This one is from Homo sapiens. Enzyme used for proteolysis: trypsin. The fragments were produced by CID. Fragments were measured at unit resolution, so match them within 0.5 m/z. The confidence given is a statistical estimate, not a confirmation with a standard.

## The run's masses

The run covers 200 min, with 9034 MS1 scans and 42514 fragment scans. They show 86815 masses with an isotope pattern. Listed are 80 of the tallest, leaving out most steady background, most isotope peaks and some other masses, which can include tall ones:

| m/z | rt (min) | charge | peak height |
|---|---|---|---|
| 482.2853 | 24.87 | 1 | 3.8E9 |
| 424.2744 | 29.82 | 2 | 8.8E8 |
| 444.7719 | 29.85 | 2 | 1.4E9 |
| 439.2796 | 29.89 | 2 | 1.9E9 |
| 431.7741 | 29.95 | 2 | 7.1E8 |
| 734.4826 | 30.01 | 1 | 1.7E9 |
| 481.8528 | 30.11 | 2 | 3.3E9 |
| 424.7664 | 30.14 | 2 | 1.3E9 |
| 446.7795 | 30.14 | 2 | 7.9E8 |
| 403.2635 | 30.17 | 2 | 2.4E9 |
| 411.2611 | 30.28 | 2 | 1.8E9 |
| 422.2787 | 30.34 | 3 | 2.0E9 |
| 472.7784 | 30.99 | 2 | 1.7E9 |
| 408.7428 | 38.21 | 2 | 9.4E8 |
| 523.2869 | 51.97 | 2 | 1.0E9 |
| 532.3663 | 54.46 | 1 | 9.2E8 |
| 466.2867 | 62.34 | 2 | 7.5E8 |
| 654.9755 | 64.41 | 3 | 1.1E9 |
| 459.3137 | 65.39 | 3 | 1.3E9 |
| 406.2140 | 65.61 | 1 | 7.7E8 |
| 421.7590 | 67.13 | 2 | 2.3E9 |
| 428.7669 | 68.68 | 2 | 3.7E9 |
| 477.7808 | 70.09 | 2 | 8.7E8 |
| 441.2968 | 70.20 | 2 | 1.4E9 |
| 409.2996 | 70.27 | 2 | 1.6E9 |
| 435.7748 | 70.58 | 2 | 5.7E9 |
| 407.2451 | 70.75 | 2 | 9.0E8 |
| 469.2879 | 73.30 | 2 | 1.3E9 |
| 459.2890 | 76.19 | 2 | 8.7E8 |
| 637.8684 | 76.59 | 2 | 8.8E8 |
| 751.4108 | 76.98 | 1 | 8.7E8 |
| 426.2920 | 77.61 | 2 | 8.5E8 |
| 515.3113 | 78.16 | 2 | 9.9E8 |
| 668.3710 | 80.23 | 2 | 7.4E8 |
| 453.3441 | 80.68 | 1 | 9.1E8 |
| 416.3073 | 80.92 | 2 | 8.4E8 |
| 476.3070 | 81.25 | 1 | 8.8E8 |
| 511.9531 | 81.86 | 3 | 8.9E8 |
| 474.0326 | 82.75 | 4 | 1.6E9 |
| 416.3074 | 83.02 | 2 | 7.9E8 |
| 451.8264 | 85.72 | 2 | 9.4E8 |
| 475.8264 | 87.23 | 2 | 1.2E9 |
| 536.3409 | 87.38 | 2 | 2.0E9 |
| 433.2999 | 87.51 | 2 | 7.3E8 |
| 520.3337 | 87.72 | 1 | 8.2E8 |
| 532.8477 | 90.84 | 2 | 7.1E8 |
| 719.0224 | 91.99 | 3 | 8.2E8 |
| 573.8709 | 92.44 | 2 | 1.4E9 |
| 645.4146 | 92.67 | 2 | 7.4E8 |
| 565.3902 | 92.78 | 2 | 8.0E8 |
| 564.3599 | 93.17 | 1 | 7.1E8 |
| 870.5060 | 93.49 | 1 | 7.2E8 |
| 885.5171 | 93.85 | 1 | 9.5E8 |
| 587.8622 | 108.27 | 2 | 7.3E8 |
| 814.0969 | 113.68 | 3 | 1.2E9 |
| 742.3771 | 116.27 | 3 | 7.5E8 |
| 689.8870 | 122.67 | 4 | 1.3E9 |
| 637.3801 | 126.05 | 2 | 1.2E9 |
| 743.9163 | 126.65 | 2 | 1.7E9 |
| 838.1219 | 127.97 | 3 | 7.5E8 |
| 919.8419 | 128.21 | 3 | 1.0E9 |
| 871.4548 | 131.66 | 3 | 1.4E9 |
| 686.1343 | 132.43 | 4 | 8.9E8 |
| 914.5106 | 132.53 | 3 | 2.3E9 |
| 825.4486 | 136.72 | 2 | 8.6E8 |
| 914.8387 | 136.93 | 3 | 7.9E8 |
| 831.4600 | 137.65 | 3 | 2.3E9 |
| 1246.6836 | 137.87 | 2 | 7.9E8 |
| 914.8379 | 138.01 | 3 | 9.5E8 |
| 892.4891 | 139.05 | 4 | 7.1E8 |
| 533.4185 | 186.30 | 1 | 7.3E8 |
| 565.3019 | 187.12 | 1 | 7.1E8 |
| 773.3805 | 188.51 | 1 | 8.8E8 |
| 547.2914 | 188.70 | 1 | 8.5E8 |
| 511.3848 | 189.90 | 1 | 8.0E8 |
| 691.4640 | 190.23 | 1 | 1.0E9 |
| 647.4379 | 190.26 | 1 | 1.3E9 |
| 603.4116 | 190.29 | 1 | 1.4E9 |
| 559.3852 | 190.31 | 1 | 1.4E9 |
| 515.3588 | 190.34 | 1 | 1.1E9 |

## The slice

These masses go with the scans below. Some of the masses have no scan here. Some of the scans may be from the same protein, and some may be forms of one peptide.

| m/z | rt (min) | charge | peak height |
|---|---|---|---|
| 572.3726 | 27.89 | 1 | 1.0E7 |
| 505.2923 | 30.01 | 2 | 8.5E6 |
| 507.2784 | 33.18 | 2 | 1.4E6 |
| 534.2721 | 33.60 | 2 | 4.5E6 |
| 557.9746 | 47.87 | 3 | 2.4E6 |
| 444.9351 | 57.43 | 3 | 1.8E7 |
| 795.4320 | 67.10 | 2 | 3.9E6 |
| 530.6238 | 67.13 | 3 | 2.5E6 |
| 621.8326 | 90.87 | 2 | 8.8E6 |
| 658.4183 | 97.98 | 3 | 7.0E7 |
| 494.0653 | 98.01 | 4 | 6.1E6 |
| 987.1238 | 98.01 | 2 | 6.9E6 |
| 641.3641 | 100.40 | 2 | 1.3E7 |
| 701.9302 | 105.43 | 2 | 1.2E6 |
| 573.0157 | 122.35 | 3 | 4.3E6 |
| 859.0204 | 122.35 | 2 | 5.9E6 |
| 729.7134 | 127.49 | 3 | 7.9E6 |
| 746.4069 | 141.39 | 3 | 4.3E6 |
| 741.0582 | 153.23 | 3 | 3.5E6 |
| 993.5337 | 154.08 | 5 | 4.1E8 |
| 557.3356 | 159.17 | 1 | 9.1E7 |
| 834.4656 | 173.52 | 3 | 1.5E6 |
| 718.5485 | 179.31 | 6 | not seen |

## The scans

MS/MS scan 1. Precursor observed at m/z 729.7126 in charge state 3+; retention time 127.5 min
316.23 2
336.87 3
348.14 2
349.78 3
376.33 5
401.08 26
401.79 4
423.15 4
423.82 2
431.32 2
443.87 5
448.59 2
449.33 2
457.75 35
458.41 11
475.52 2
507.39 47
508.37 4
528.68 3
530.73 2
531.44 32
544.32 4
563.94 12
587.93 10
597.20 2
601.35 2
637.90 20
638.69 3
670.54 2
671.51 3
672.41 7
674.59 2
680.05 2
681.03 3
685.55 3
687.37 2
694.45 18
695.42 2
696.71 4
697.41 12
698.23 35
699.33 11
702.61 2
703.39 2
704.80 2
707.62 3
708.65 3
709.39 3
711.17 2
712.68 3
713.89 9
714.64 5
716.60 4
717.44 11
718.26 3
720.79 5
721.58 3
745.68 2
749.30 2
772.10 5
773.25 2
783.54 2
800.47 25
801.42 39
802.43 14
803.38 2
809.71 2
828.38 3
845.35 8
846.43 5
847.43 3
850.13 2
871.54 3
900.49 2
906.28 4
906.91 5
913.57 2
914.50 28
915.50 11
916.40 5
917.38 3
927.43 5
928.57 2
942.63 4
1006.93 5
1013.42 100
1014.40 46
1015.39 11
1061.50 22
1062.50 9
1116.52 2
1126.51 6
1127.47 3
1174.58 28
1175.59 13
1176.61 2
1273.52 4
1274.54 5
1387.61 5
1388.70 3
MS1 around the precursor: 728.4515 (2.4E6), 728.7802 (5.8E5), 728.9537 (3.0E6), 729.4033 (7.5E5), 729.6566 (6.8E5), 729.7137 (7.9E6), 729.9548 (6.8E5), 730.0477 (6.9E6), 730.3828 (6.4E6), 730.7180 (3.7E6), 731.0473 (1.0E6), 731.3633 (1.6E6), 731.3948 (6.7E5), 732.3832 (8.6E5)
Likeliest peptide: [TMT6plex]-SNLQEIFLPAFPC[Carbamidomethyl]HER
How sure: very strong, 99%
Protein: Palmitoyltransferase ZDHHC4 (ZDHHC4, Q9NPG8)
Ions assigned:
ion	m/z
y5	698.23
y6	845.35
y8	1013.42
y8²⁺	507.39
y9	1126.51
y9²⁺	563.94
y10	1273.52
b2	431.32
b3	544.32
b4	672.41
b5	801.42
b5²⁺	401.08
b6	914.50
b6²⁺	457.75
b7	1061.50
b7²⁺	531.44
b8	1174.58
b8²⁺	587.93
b14²⁺	942.63
b15²⁺	1006.93
y5 13C	699.33
b5 13C	802.43
y6 13C	846.43
b6 13C	915.50
y8 13C	1014.40
b7 13C	1062.50
y9 13C	1127.47
b8 13C	1175.59

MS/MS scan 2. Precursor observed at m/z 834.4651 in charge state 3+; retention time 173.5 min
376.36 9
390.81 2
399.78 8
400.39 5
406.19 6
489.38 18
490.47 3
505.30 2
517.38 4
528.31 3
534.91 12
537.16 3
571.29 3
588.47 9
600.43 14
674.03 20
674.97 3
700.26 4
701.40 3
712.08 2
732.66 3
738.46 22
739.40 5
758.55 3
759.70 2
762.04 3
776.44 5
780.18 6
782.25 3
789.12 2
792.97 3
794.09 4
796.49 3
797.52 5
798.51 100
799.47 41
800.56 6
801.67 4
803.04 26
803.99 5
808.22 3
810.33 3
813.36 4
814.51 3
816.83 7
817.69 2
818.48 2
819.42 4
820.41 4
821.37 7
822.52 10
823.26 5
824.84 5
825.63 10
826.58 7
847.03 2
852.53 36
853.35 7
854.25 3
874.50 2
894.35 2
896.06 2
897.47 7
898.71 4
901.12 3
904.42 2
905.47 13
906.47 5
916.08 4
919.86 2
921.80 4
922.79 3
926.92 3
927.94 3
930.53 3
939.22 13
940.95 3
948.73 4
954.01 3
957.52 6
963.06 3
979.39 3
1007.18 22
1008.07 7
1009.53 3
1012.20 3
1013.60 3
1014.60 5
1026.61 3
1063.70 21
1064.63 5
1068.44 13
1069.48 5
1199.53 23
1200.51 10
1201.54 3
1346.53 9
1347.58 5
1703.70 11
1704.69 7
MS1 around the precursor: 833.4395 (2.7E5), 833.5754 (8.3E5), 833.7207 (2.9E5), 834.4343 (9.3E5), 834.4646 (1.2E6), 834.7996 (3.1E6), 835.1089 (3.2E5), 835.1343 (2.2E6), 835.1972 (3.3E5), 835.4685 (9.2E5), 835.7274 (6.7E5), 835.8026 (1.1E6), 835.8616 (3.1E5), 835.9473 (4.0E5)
Likeliest peptide: [TMT6plex]-ANITFEYMFEEVPIVIK[TMT6plex]
How sure: very strong, 99%
Protein: Eukaryotic translation initiation factor 3 subunit H (EIF3H, O15372)
Ions assigned:
ion	m/z
y1	376.36
y2	489.38
y3	588.47
y5	798.51
y5²⁺	399.78
y6	897.47
y7	1026.61
b3	528.31
b5	776.44
b6	905.47
b7	1068.44
b7²⁺	534.91
b8	1199.53
b8²⁺	600.43
b9	1346.53
b9²⁺	674.03
b10²⁺	738.46
b11²⁺	803.04
b12	1703.70
b12²⁺	852.53
b15²⁺	1007.18
b16²⁺	1063.70
y2 13C	490.47
y5 13C	799.47
b6 13C	906.47
b7 13C	1069.48
b8 13C	1200.51
b9 13C	1347.58
b12 13C	1704.69

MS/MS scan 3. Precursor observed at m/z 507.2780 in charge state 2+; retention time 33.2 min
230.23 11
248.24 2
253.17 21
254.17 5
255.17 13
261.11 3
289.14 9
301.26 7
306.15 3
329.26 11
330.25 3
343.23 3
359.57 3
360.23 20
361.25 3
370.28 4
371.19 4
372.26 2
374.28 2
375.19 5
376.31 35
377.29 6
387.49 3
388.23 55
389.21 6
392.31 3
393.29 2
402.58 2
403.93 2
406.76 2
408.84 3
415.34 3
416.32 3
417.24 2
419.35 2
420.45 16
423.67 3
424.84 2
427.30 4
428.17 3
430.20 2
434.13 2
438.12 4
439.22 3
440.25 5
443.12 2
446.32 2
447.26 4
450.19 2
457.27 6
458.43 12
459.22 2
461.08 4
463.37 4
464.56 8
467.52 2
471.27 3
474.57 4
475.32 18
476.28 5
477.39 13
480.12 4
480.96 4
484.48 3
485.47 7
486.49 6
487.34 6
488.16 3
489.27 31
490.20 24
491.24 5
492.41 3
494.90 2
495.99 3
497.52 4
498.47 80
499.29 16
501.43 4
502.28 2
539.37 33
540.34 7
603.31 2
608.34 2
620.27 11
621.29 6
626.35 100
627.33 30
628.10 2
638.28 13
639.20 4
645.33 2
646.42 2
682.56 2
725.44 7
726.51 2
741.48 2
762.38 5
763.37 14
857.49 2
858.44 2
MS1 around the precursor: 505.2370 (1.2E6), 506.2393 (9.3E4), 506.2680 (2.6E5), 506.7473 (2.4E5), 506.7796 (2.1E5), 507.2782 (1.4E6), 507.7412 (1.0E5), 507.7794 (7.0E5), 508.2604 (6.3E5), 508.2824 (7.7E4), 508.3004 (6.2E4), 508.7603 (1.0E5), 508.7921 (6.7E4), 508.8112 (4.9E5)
Likeliest peptide: SSNVSYK[TMT6plex]
How sure: very strong, 99%
Protein: Cation-independent mannose-6-phosphate receptor (IGF2R, P11717)
Ions assigned:
ion	m/z
y1	376.31
y2	539.37
y3	626.35
y4	725.44
y5²⁺	420.45
b3	289.14
b4	388.23
b5	475.32
b6	638.28
b4-H2O	370.28
b4-NH3	371.19
b5-H2O	457.27
b6-H2O	620.27
a3	261.11
a4	360.23
precursor-H2O²⁺	498.47
y1 13C	377.29
b4 13C	389.21
b5 13C	476.28
y2 13C	540.34
y3 13C	627.33
b6 13C	639.20
y4 13C	726.51

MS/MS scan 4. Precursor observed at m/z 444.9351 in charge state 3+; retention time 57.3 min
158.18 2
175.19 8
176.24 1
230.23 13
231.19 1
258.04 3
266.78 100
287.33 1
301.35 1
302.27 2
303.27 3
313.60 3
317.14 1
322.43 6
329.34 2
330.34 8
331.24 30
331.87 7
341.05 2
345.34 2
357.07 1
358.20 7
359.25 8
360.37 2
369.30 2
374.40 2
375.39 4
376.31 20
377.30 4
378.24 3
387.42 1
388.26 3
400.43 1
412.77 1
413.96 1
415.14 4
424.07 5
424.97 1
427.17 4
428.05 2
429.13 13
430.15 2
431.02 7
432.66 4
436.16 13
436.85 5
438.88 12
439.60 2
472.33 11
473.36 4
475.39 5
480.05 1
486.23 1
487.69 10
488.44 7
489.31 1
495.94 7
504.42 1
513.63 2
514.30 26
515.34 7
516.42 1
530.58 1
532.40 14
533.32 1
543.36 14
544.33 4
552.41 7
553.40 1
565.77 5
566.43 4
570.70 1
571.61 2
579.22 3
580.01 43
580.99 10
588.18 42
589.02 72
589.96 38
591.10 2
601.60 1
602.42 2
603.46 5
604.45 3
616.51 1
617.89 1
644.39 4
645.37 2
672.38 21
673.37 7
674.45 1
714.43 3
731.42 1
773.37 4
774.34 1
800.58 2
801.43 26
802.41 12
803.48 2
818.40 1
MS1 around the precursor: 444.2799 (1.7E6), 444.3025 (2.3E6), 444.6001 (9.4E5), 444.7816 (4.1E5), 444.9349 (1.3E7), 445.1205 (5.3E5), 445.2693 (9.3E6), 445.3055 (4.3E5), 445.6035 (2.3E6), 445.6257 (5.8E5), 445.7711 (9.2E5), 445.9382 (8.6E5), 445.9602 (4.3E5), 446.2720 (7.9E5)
Likeliest peptide: [TMT6plex]-ELAEEK[TMT6plex]R
How sure: moderate, 65%
Ions assigned:
ion	m/z
y1	175.19
y2	532.40
y2²⁺	266.78
y6²⁺	487.69
b1	359.25
b2	472.33
b3	543.36
b4	672.38
b5	801.43
b6²⁺	580.01
y2-H2O	514.30
a1 or y3²⁺	331.24
b1 13C	360.37
b2 13C	473.36
y2 13C	533.32
b3 13C	544.33
b4 13C	673.37
b5 13C	802.41

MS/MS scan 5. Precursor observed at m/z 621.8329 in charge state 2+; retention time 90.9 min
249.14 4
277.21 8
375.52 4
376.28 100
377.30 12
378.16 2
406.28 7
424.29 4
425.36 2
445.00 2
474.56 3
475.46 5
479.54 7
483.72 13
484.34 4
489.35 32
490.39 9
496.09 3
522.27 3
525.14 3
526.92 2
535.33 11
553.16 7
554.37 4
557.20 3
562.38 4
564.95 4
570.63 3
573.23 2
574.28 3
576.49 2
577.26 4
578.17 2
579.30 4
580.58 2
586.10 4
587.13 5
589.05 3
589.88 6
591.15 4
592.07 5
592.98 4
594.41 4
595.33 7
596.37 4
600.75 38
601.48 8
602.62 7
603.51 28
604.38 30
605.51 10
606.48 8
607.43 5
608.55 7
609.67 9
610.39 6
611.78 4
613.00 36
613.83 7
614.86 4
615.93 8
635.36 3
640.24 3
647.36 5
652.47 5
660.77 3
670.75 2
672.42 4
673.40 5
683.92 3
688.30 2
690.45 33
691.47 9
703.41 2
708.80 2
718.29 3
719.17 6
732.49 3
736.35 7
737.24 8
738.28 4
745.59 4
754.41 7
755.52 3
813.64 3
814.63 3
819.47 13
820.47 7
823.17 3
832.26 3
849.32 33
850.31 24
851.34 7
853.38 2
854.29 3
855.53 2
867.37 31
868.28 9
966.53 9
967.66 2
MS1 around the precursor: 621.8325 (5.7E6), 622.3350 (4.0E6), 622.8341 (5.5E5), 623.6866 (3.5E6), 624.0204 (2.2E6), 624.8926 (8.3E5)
Likeliest peptide: EFFESNIK[TMT6plex]
How sure: very strong, 99%
Protein: Tetraspanin-14 (TSPAN14, Q8NG11)
Ions assigned:
ion	m/z
y1	376.28
y2	489.35
y3	603.51
y4	690.45
y5	819.47
y6	966.53
y6²⁺	483.72
b2	277.21
b3	424.29
b4	553.16
b5	640.24
b7	867.37
y4-H2O	672.42
y4-NH3	673.40
b3-H2O	406.28
b4-H2O	535.33
b6-H2O	736.35
b6-NH3	737.24
b7-H2O	849.32
a2	249.14
precursor-H2O²⁺	613.00
y1 13C	377.30
y2 13C	490.39
y4 13C	691.47
b6-NH3 13C	738.28
y5 13C	820.47
b7 13C	868.28
y6 13C	967.66

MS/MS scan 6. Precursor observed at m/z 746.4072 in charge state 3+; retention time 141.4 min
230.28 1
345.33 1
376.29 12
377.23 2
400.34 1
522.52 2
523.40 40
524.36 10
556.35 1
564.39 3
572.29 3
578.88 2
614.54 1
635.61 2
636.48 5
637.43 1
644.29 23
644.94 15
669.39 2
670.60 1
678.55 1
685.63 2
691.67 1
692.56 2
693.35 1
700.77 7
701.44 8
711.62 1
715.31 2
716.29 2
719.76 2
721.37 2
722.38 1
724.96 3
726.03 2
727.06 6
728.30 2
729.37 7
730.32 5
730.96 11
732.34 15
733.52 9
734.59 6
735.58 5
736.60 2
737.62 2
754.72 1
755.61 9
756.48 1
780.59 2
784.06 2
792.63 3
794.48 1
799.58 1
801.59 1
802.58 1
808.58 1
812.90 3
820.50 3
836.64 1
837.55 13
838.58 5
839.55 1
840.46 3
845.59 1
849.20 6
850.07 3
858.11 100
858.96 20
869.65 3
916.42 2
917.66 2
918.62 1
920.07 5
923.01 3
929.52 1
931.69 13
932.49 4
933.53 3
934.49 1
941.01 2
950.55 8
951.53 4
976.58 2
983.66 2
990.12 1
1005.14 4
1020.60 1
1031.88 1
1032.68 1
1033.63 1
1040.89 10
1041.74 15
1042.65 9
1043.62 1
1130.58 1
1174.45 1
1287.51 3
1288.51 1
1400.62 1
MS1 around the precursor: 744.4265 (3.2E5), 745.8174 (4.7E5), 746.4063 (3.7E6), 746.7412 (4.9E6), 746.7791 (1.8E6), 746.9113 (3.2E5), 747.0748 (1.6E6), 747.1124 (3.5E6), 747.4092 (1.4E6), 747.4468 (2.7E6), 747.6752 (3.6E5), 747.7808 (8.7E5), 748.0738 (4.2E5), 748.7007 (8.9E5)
Likeliest peptide: [TMT6plex]-N[Deamidated]NLC[Carbamidomethyl]PSGSNIISNLFK[TMT6plex]
How sure: moderate, 65%
Alternative assignments: [TMT6plex]-NN[Deamidated]LC[Carbamidomethyl]PSGSNIISNLFK[TMT6plex] (very weak, 30%)
The peaks do not settle the modification site.
Protein: CD81 antigen (CD81, P60033)
Ions assigned (first sequence):
ion	m/z
y1	376.29
y2	523.40
y3	636.48
y5	837.55
y6	950.55
b3	572.29
b4	732.34
b10	1287.51
b10²⁺	644.29
b14²⁺	858.11
b15²⁺	931.69
y5-NH3	820.50
b13-H2O²⁺	792.63
b14-H2O²⁺	849.20
y1 13C	377.23
y2 13C	524.36
y3 13C	637.43
y5 13C	838.58
y6 13C	951.53
b10 13C	1288.51

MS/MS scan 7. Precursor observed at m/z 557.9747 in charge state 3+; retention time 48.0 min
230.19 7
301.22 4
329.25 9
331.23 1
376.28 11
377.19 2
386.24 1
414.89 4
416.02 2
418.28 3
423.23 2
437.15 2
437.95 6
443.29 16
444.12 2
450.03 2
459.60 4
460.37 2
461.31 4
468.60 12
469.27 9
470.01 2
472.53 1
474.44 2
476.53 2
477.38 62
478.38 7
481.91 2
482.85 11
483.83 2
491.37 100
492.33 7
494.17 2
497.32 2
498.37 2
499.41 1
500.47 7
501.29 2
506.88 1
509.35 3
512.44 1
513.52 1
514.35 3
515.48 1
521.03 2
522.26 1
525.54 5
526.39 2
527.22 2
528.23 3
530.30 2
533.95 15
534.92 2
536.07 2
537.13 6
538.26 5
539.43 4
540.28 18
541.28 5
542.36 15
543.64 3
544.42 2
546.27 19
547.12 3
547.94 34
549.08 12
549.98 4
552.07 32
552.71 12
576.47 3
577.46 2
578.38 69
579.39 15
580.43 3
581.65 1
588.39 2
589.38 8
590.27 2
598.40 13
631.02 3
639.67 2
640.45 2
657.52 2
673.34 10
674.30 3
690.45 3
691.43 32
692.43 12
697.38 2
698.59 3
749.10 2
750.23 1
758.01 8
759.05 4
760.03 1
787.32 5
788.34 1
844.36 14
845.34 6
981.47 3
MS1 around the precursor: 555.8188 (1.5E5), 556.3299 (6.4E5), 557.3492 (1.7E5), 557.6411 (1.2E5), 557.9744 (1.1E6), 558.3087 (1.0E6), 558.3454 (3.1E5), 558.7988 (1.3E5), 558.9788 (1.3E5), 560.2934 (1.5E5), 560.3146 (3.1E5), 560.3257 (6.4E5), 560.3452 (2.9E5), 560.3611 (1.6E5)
Likeliest peptide: [TMT6plex]-EGQENGHITTK[TMT6plex]
How sure: very strong, 99%
Protein: Cation-independent mannose-6-phosphate receptor (IGF2R, P11717)
Ions assigned:
ion	m/z
y1	376.28
y2	477.38
y3	578.38
y4	691.43
y5²⁺	414.89
y6²⁺	443.29
y7²⁺	500.47
y10²⁺	657.52
b4	673.34
b5	787.32
b6	844.36
b7	981.47
b7²⁺	491.37
b8²⁺	547.94
b9²⁺	598.40
b3-NH3	527.22
precursor-H2O³⁺	552.07
y1 13C	377.19
y2 13C	478.38
y3 13C	579.39
b4 13C	674.30
y4 13C	692.43
b5 13C	788.34
b6 13C	845.34

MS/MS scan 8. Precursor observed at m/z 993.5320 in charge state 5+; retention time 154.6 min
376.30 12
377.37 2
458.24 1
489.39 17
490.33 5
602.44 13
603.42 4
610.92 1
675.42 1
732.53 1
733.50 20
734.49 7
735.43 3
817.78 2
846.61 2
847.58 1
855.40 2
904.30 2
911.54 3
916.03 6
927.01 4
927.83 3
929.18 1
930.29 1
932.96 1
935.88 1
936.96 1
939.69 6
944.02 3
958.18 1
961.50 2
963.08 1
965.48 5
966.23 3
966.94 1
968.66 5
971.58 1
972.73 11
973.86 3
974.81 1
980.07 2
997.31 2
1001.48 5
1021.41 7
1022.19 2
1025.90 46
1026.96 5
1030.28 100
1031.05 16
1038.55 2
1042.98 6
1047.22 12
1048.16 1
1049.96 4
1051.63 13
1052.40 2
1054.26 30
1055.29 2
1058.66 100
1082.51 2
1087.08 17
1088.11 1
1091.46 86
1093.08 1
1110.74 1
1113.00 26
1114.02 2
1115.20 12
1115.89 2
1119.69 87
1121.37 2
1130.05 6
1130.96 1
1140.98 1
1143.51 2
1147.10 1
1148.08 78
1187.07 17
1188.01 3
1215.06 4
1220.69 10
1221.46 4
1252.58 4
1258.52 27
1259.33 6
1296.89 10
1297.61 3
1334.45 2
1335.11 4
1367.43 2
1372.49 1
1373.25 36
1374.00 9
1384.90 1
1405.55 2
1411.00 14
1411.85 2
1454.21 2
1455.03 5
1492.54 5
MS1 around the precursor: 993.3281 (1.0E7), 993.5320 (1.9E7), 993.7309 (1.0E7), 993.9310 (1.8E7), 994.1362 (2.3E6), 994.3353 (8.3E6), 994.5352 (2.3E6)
Likeliest peptide: unidentified

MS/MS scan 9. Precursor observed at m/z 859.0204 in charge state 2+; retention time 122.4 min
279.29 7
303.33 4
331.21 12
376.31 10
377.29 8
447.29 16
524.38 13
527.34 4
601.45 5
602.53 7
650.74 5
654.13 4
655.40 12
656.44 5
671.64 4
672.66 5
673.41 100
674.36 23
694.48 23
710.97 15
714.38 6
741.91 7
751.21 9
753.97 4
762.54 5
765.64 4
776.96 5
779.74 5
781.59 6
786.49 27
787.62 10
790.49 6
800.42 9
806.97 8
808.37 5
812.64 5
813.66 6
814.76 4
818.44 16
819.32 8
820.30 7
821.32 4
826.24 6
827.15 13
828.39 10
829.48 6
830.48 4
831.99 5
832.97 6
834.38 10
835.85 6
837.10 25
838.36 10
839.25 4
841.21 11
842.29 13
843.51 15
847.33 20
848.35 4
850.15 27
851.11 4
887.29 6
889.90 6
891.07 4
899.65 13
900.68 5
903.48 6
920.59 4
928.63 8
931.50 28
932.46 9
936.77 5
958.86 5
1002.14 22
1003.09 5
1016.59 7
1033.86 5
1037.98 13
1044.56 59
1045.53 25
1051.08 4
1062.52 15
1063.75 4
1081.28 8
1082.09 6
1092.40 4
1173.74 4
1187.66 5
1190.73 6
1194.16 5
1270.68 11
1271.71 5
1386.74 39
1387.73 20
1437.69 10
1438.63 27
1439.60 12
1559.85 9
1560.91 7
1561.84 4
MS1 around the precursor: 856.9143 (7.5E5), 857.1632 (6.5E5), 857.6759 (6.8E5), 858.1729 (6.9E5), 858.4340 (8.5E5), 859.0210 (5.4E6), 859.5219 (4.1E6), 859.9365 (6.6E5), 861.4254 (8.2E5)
Likeliest peptide: [TMT6plex]-TPVQYLLPEAK[TMT6plex]
How sure: very strong, 99%
Protein: Carboxy-terminal domain RNA polymerase II polypeptide A small phosphatase 1 (CTDSP1, Q9GZU7)
Ions assigned:
ion	m/z
y1	376.31
y2	447.29
y4	673.41
y5	786.49
y6	899.65
y7	1062.52
y8	1190.73
y10	1386.74
b1	331.21
b3	527.34
b4	655.40
b5	818.44
b6	931.50
b7	1044.56
b9	1270.68
y8-NH3	1173.74
b5-H2O	800.42
a1	303.33
a5	790.49
a7	1016.59
precursor-H2O²⁺	850.15
y4 13C	674.36
y5 13C	787.62
b5 13C	819.32
y6 13C	900.68
b6 13C	932.46
b7 13C	1045.53
y10 13C	1387.73

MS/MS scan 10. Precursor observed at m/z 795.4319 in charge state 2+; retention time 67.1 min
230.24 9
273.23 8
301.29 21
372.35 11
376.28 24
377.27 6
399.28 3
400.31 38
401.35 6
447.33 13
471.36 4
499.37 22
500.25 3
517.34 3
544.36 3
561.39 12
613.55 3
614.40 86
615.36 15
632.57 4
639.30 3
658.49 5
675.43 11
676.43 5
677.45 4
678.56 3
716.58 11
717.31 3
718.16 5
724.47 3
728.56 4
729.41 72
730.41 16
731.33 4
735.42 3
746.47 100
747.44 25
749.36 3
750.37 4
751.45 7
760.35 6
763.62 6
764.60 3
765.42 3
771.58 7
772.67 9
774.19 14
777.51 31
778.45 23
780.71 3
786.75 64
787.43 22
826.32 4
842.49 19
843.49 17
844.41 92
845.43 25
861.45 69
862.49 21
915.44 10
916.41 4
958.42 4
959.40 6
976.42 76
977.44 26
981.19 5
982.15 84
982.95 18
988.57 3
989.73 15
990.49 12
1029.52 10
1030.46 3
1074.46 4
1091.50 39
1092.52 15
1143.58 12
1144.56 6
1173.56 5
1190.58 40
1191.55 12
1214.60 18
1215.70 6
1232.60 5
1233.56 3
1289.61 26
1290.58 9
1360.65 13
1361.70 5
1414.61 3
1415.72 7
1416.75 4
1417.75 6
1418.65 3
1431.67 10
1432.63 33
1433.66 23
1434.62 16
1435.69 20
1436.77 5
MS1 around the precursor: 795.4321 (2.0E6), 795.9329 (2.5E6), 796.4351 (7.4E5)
Likeliest peptide: [TMT6plex]-AVVDDDANNAK[TMT6plex]
How sure: very strong, 99%
Protein: CD81 antigen (CD81, P60033)
Ions assigned:
ion	m/z
y1	376.28
y2	447.33
y3	561.39
y4	675.43
y5	746.47
y6	861.45
y7	976.42
y8	1091.50
y9	1190.58
y10	1289.61
b1	301.29
b2	400.31
b3	499.37
b4	614.40
b5	729.41
b6	844.41
b7	915.44
b8	1029.52
b9	1143.58
b10	1214.60
y3-NH3	544.36
y7-H2O	958.42
y7-NH3	959.40
y8-NH3	1074.46
y9-NH3	1173.56
b6-H2O	826.32
a1	273.23
a2	372.35
a3	471.36
precursor-H2O²⁺	786.75
y1 13C	377.27
b2 13C	401.35
b3 13C	500.25
b4 13C	615.36
y4 13C	676.43
b5 13C	730.41
y5 13C	747.44
b6 13C	845.43
y6 13C	862.49
b7 13C	916.41
y7 13C	977.44
b8 13C	1030.46
y8 13C	1092.52
b9 13C	1144.56
y9 13C	1191.55
b10 13C	1215.70
y10 13C	1290.58

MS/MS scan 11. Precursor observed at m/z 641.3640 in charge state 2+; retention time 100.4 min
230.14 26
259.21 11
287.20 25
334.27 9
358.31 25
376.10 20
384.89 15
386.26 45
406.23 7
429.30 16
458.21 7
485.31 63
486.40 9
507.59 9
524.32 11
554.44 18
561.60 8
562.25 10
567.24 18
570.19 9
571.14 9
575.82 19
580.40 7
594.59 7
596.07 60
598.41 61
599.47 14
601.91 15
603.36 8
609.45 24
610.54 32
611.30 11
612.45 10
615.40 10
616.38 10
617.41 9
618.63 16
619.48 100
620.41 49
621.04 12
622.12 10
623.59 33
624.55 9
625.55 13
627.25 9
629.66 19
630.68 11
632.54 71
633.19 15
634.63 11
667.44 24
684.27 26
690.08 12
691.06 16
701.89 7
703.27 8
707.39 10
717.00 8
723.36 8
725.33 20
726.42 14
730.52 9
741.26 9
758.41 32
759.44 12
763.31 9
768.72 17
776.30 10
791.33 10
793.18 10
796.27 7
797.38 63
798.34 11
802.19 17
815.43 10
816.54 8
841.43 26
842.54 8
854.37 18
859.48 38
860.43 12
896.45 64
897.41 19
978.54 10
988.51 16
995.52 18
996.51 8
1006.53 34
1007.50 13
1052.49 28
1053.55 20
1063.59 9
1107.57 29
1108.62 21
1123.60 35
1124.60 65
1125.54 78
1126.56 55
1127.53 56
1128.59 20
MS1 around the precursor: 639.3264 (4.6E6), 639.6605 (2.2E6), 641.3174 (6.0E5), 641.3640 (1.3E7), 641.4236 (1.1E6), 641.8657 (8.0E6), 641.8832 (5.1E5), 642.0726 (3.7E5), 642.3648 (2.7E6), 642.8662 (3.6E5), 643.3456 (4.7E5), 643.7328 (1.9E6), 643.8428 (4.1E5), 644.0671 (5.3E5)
Likeliest peptide: [TMT6plex]-GVVLC[Carbamidomethyl]TFTR
How sure: very strong, 99%
Protein: Small ribosomal subunit protein uS12m (MRPS12, O15235)
Ions assigned:
ion	m/z
y4	524.32
y5	684.27
y6	797.38
y7	896.45
y8	995.52
b1	287.20
b2	386.26
b3	485.31
b4	598.41
b5	758.41
b6	859.48
b7	1006.53
b8	1107.57
y3-NH3	406.23
b4-H2O	580.40
b6-H2O	841.43
b7-H2O	988.51
a1	259.21
a2	358.31
precursor-H2O²⁺	632.54
b3 13C	486.40
b4 13C	599.47
b5 13C	759.44
y6 13C	798.34
b6-H2O 13C	842.54
b6 13C	860.43
y7 13C	897.41
y8 13C	996.51
b7 13C	1007.50
b8 13C	1108.62

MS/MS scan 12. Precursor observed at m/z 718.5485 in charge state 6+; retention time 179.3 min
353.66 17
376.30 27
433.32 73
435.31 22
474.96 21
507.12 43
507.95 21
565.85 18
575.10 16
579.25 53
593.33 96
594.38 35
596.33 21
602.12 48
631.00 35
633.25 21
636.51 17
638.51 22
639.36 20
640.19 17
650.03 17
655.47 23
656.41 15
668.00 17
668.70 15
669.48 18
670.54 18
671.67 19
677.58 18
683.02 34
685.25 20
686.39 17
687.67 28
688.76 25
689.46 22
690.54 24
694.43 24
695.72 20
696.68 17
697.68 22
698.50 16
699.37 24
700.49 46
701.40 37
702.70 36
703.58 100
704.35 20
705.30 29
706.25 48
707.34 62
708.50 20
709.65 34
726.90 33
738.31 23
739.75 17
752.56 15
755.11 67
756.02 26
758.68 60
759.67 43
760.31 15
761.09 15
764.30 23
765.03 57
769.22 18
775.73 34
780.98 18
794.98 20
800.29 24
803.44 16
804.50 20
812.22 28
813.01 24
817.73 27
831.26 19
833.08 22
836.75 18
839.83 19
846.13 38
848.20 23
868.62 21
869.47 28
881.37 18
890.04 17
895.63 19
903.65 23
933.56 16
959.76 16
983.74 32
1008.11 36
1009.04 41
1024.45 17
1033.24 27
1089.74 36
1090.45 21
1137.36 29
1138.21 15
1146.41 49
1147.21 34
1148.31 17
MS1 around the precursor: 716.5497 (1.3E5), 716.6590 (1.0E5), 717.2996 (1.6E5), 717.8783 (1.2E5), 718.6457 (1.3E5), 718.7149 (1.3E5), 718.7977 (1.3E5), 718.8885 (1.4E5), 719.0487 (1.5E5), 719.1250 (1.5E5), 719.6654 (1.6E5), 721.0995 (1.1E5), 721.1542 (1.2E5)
Likeliest peptide: [TMT6plex]-HLEEPLSLQELDTSSGVLLPFFDPDTNIVYLC[Carbamidomethyl]GK[TMT6plex] at M+1
How sure: very strong, 98%
Protein: Coronin-1A (CORO1A, P31146)
Ions assigned:
ion	m/z
y1	376.30
y2	433.32
y3	593.33
y4	706.25
y5	869.47
y11²⁺	755.11
y15²⁺	1008.11
b4	738.31
b6²⁺	474.96
b10²⁺	703.58
b16²⁺	983.74
b17²⁺	1033.24
b18²⁺	1089.74
b19²⁺	1146.41
y3 13C	594.38

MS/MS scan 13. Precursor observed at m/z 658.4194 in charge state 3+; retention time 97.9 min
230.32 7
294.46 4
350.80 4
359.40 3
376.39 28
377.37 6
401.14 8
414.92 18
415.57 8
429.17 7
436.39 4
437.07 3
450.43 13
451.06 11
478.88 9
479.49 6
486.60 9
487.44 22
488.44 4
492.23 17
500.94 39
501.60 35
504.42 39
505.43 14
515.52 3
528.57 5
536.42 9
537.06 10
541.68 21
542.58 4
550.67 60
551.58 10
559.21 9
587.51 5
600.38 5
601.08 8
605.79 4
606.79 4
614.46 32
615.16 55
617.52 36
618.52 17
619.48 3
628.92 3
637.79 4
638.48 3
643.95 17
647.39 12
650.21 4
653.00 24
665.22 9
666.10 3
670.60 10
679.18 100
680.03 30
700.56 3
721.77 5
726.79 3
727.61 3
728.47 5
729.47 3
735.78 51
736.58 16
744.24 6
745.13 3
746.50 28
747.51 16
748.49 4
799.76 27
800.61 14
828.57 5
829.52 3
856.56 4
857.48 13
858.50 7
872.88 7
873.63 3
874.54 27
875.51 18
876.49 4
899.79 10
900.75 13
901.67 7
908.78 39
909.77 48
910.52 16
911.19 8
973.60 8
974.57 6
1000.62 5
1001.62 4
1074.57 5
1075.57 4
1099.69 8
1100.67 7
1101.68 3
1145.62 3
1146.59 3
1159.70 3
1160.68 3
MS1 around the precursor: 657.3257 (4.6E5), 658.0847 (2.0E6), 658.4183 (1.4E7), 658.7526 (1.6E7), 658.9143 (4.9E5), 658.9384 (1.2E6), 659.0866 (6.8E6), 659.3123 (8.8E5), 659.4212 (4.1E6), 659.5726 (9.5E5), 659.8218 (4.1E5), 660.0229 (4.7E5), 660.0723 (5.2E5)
Likeliest peptide: [TMT6plex]-K[TMT6plex]LQATVQELQK[TMT6plex]
How sure: very strong, 99%
Protein: Coronin-1A (CORO1A, P31146)
Ions assigned:
ion	m/z
y1	376.39
y2	504.42
y3	617.52
y4	746.50
y5	874.54
y6	973.60
b1	587.51
b2	700.56
b3	828.57
b3²⁺	414.92
b4	899.79
b4²⁺	450.43
b5²⁺	500.94
b6	1099.69
b6²⁺	550.67
b7²⁺	614.46
b8²⁺	679.18
b9²⁺	735.78
b10²⁺	799.76
b6-H2O²⁺	541.68
y6²⁺ or y2-NH3	487.44
y1 13C	377.37
y2 13C	505.43
y3 13C	618.52
y4 13C	747.51
b3 13C	829.52
y5 13C	875.51
y6 13C	974.57
b6 13C	1100.67

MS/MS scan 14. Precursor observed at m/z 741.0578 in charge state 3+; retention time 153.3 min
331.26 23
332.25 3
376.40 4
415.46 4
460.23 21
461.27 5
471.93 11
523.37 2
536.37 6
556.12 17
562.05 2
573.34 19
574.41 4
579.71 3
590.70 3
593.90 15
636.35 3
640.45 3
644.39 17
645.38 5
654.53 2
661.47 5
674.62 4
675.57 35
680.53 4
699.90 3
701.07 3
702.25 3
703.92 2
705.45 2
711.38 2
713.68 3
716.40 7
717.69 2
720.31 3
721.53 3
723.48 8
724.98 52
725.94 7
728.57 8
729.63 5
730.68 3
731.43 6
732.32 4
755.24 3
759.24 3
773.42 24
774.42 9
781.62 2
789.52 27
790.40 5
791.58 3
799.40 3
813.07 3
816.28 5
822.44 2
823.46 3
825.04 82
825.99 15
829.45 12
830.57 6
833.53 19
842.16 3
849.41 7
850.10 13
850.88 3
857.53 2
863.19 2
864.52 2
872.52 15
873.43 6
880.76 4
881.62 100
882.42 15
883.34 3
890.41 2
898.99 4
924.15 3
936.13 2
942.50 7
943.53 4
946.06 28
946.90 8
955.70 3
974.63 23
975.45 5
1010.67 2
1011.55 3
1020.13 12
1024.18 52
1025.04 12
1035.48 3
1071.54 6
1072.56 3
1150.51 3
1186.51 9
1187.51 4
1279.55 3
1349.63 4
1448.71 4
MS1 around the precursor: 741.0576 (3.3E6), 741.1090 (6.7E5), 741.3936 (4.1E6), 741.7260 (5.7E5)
Likeliest peptide: [TMT6plex]-QETQLLEDYVEAIEGVR
How sure: very strong, 99%
Protein: Endoplasmic reticulum mannosyl-oligosaccharide 1,2-alpha-mannosidase (MAN1B1, Q9UKM7)
Ions assigned:
ion	m/z
y3	331.26
y4	460.23
y5	573.34
y6	644.39
y7	773.42
y8	872.52
y9	1035.48
y10	1150.51
y11	1279.55
y11²⁺	640.45
b4	716.40
b5	829.45
b6	942.50
b6²⁺	471.93
b7	1071.54
b8	1186.51
b8²⁺	593.90
b9	1349.63
b9²⁺	675.57
b10	1448.71
b10²⁺	724.98
b11²⁺	789.52
b12²⁺	825.04
b13²⁺	881.62
b14²⁺	946.06
b15²⁺	974.63
b16²⁺	1024.18
y4 13C	461.27
y5 13C	574.41
y6 13C	645.38
y7 13C	774.42
b5 13C	830.57
y8 13C	873.43
b6 13C	943.53
b7 13C	1072.56
b8 13C	1187.51

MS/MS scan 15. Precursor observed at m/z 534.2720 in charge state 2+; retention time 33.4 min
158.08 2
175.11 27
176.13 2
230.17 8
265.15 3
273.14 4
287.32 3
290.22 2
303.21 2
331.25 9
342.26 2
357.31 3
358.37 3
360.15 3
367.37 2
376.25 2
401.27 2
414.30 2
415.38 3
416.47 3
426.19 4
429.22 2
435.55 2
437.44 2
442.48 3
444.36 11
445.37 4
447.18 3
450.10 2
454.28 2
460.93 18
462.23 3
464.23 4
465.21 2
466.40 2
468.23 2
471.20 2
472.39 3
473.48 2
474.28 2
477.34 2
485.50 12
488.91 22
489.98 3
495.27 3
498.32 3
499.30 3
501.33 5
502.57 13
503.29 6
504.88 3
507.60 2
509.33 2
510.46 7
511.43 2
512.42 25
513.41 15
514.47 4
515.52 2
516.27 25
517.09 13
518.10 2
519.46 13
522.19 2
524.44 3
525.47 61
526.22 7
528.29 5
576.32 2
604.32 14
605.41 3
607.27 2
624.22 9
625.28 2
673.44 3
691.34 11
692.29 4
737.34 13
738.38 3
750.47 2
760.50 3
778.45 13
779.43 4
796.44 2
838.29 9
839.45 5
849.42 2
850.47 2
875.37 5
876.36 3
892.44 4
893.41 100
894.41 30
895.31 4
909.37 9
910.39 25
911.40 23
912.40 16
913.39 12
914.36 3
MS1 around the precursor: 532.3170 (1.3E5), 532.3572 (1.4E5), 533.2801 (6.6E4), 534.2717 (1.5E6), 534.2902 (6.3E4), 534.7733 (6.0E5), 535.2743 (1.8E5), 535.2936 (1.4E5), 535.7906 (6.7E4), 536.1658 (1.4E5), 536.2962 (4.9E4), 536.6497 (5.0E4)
Likeliest peptide: [TMT6plex]-TLC[Carbamidomethyl]SSDR
How sure: very strong, 99%
Protein: P2X purinoceptor 7 (P2RX7, Q99572)
Ions assigned:
ion	m/z
y1	175.11
y2	290.22
y4	464.23
y5	624.22
y6	737.34
b1	331.25
b2	444.36
b3	604.32
b4	691.34
b5	778.45
b6	893.41
y1-NH3	158.08
y2-NH3	273.14
y4-NH3	447.18
b2-H2O	426.19
b4-H2O	673.44
b6-H2O	875.37
a1	303.21
precursor-H2O²⁺	525.47
b2 13C	445.37
y4 13C	465.21
b3 13C	605.41
y5 13C	625.28
b4 13C	692.29
y6 13C	738.38
b5 13C	779.43
b6-H2O 13C	876.36
b6 13C	894.41

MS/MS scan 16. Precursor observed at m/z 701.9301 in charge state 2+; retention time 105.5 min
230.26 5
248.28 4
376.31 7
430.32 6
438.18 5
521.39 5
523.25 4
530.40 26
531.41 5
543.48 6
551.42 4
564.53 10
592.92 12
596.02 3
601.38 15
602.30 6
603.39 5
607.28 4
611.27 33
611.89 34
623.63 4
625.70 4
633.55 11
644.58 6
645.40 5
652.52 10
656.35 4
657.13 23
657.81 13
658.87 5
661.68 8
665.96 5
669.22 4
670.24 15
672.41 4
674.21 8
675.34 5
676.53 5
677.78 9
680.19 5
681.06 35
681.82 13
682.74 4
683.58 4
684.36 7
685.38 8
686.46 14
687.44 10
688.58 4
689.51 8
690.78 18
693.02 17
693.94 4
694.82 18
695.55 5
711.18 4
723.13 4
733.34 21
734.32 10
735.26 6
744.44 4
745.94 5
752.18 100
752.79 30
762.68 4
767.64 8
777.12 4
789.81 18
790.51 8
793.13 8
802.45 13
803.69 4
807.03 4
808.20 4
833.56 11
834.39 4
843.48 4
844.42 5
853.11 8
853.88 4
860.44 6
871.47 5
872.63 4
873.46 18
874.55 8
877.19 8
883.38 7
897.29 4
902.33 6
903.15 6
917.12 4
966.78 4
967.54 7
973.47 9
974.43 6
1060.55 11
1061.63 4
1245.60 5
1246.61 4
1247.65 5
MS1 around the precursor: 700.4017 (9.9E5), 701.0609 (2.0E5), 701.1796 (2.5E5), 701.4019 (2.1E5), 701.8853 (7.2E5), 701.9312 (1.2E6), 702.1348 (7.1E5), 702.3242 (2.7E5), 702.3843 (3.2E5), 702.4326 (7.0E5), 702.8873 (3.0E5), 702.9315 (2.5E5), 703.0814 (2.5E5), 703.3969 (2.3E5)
Likeliest peptide: [TMT6plex]-LSLC[Carbamidomethyl]VAPGK[TMT6plex]
How sure: strong, 90%
Protein: Three-prime repair exonuclease 1 (TREX1, Q9NSU2)
Ions assigned:
ion	m/z
y1	376.31
y3	530.40
y4	601.38
y6	860.44
y7	973.47
y8	1060.55
b2	430.32
b3	543.48
b5	802.45
b6	873.46
y6-NH3	843.48
b4-H2O	685.38
precursor-H2O²⁺	693.02
y3 13C	531.41
y4 13C	602.30
b6 13C	874.55
y7 13C	974.43
y8 13C	1061.63

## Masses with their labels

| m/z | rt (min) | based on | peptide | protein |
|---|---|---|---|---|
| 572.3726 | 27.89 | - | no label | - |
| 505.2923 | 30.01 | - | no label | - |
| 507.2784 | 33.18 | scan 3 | SSNVSYK[TMT6plex] | IGF2R |
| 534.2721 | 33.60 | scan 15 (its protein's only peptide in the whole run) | [TMT6plex]-TLC[Carbamidomethyl]SSDR | P2RX7 (rests on one peptide) |
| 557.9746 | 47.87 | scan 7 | [TMT6plex]-EGQENGHITTK[TMT6plex] | IGF2R |
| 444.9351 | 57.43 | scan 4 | [TMT6plex]-ELAEEK[TMT6plex]R (uncertain) | - |
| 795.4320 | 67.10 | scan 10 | [TMT6plex]-AVVDDDANNAK[TMT6plex] | CD81 |
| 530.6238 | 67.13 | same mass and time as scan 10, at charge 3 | [TMT6plex]-AVVDDDANNAK[TMT6plex] | CD81 |
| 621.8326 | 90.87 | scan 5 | EFFESNIK[TMT6plex] | TSPAN14 |
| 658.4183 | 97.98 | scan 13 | [TMT6plex]-K[TMT6plex]LQATVQELQK[TMT6plex] | CORO1A |
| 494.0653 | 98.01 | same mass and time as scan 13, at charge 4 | [TMT6plex]-K[TMT6plex]LQATVQELQK[TMT6plex] | CORO1A |
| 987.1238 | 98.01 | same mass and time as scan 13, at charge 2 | [TMT6plex]-K[TMT6plex]LQATVQELQK[TMT6plex] | CORO1A |
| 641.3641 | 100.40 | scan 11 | [TMT6plex]-GVVLC[Carbamidomethyl]TFTR | MRPS12 |
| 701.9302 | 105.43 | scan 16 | [TMT6plex]-LSLC[Carbamidomethyl]VAPGK[TMT6plex] | TREX1 |
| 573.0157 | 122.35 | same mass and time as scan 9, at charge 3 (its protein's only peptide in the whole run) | [TMT6plex]-TPVQYLLPEAK[TMT6plex] | CTDSP1 (rests on one peptide) |
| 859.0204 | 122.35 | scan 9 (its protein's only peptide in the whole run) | [TMT6plex]-TPVQYLLPEAK[TMT6plex] | CTDSP1 (rests on one peptide) |
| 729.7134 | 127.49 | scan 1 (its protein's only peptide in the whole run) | [TMT6plex]-SNLQEIFLPAFPC[Carbamidomethyl]HER | ZDHHC4 (rests on one peptide) |
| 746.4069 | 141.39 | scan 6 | [TMT6plex]-N[Deamidated]NLC[Carbamidomethyl]PSGSNIISNLFK[TMT6plex] (site uncertain) | CD81 |
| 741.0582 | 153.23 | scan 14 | [TMT6plex]-QETQLLEDYVEAIEGVR | MAN1B1 |
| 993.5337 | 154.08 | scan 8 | no label | - |
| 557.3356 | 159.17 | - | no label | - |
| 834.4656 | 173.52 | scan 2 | [TMT6plex]-ANITFEYMFEEVPIVIK[TMT6plex] | EIF3H |
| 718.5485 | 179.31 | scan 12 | [TMT6plex]-HLEEPLSLQELDTSSGVLLPFFDPDTNIVYLC[Carbamidomethyl]GK[TMT6plex] at M+1 | CORO1A |

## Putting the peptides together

- Scans 3 and 7: 2 peptides of Cation-independent mannose-6-phosphate receptor (IGF2R, P11717). These scans cover residues 2346-2352 and 2384-2394 of its 2491 residues.
- Scans 6 and 10: 2 peptides of CD81 antigen (CD81, P60033). These scans cover residues 134-144 and 172-187 of its 236 residues.
- Scans 12 and 13: 2 peptides of Coronin-1A (CORO1A, P31146). These scans cover residues 254-287 and 439-449 of its 461 residues.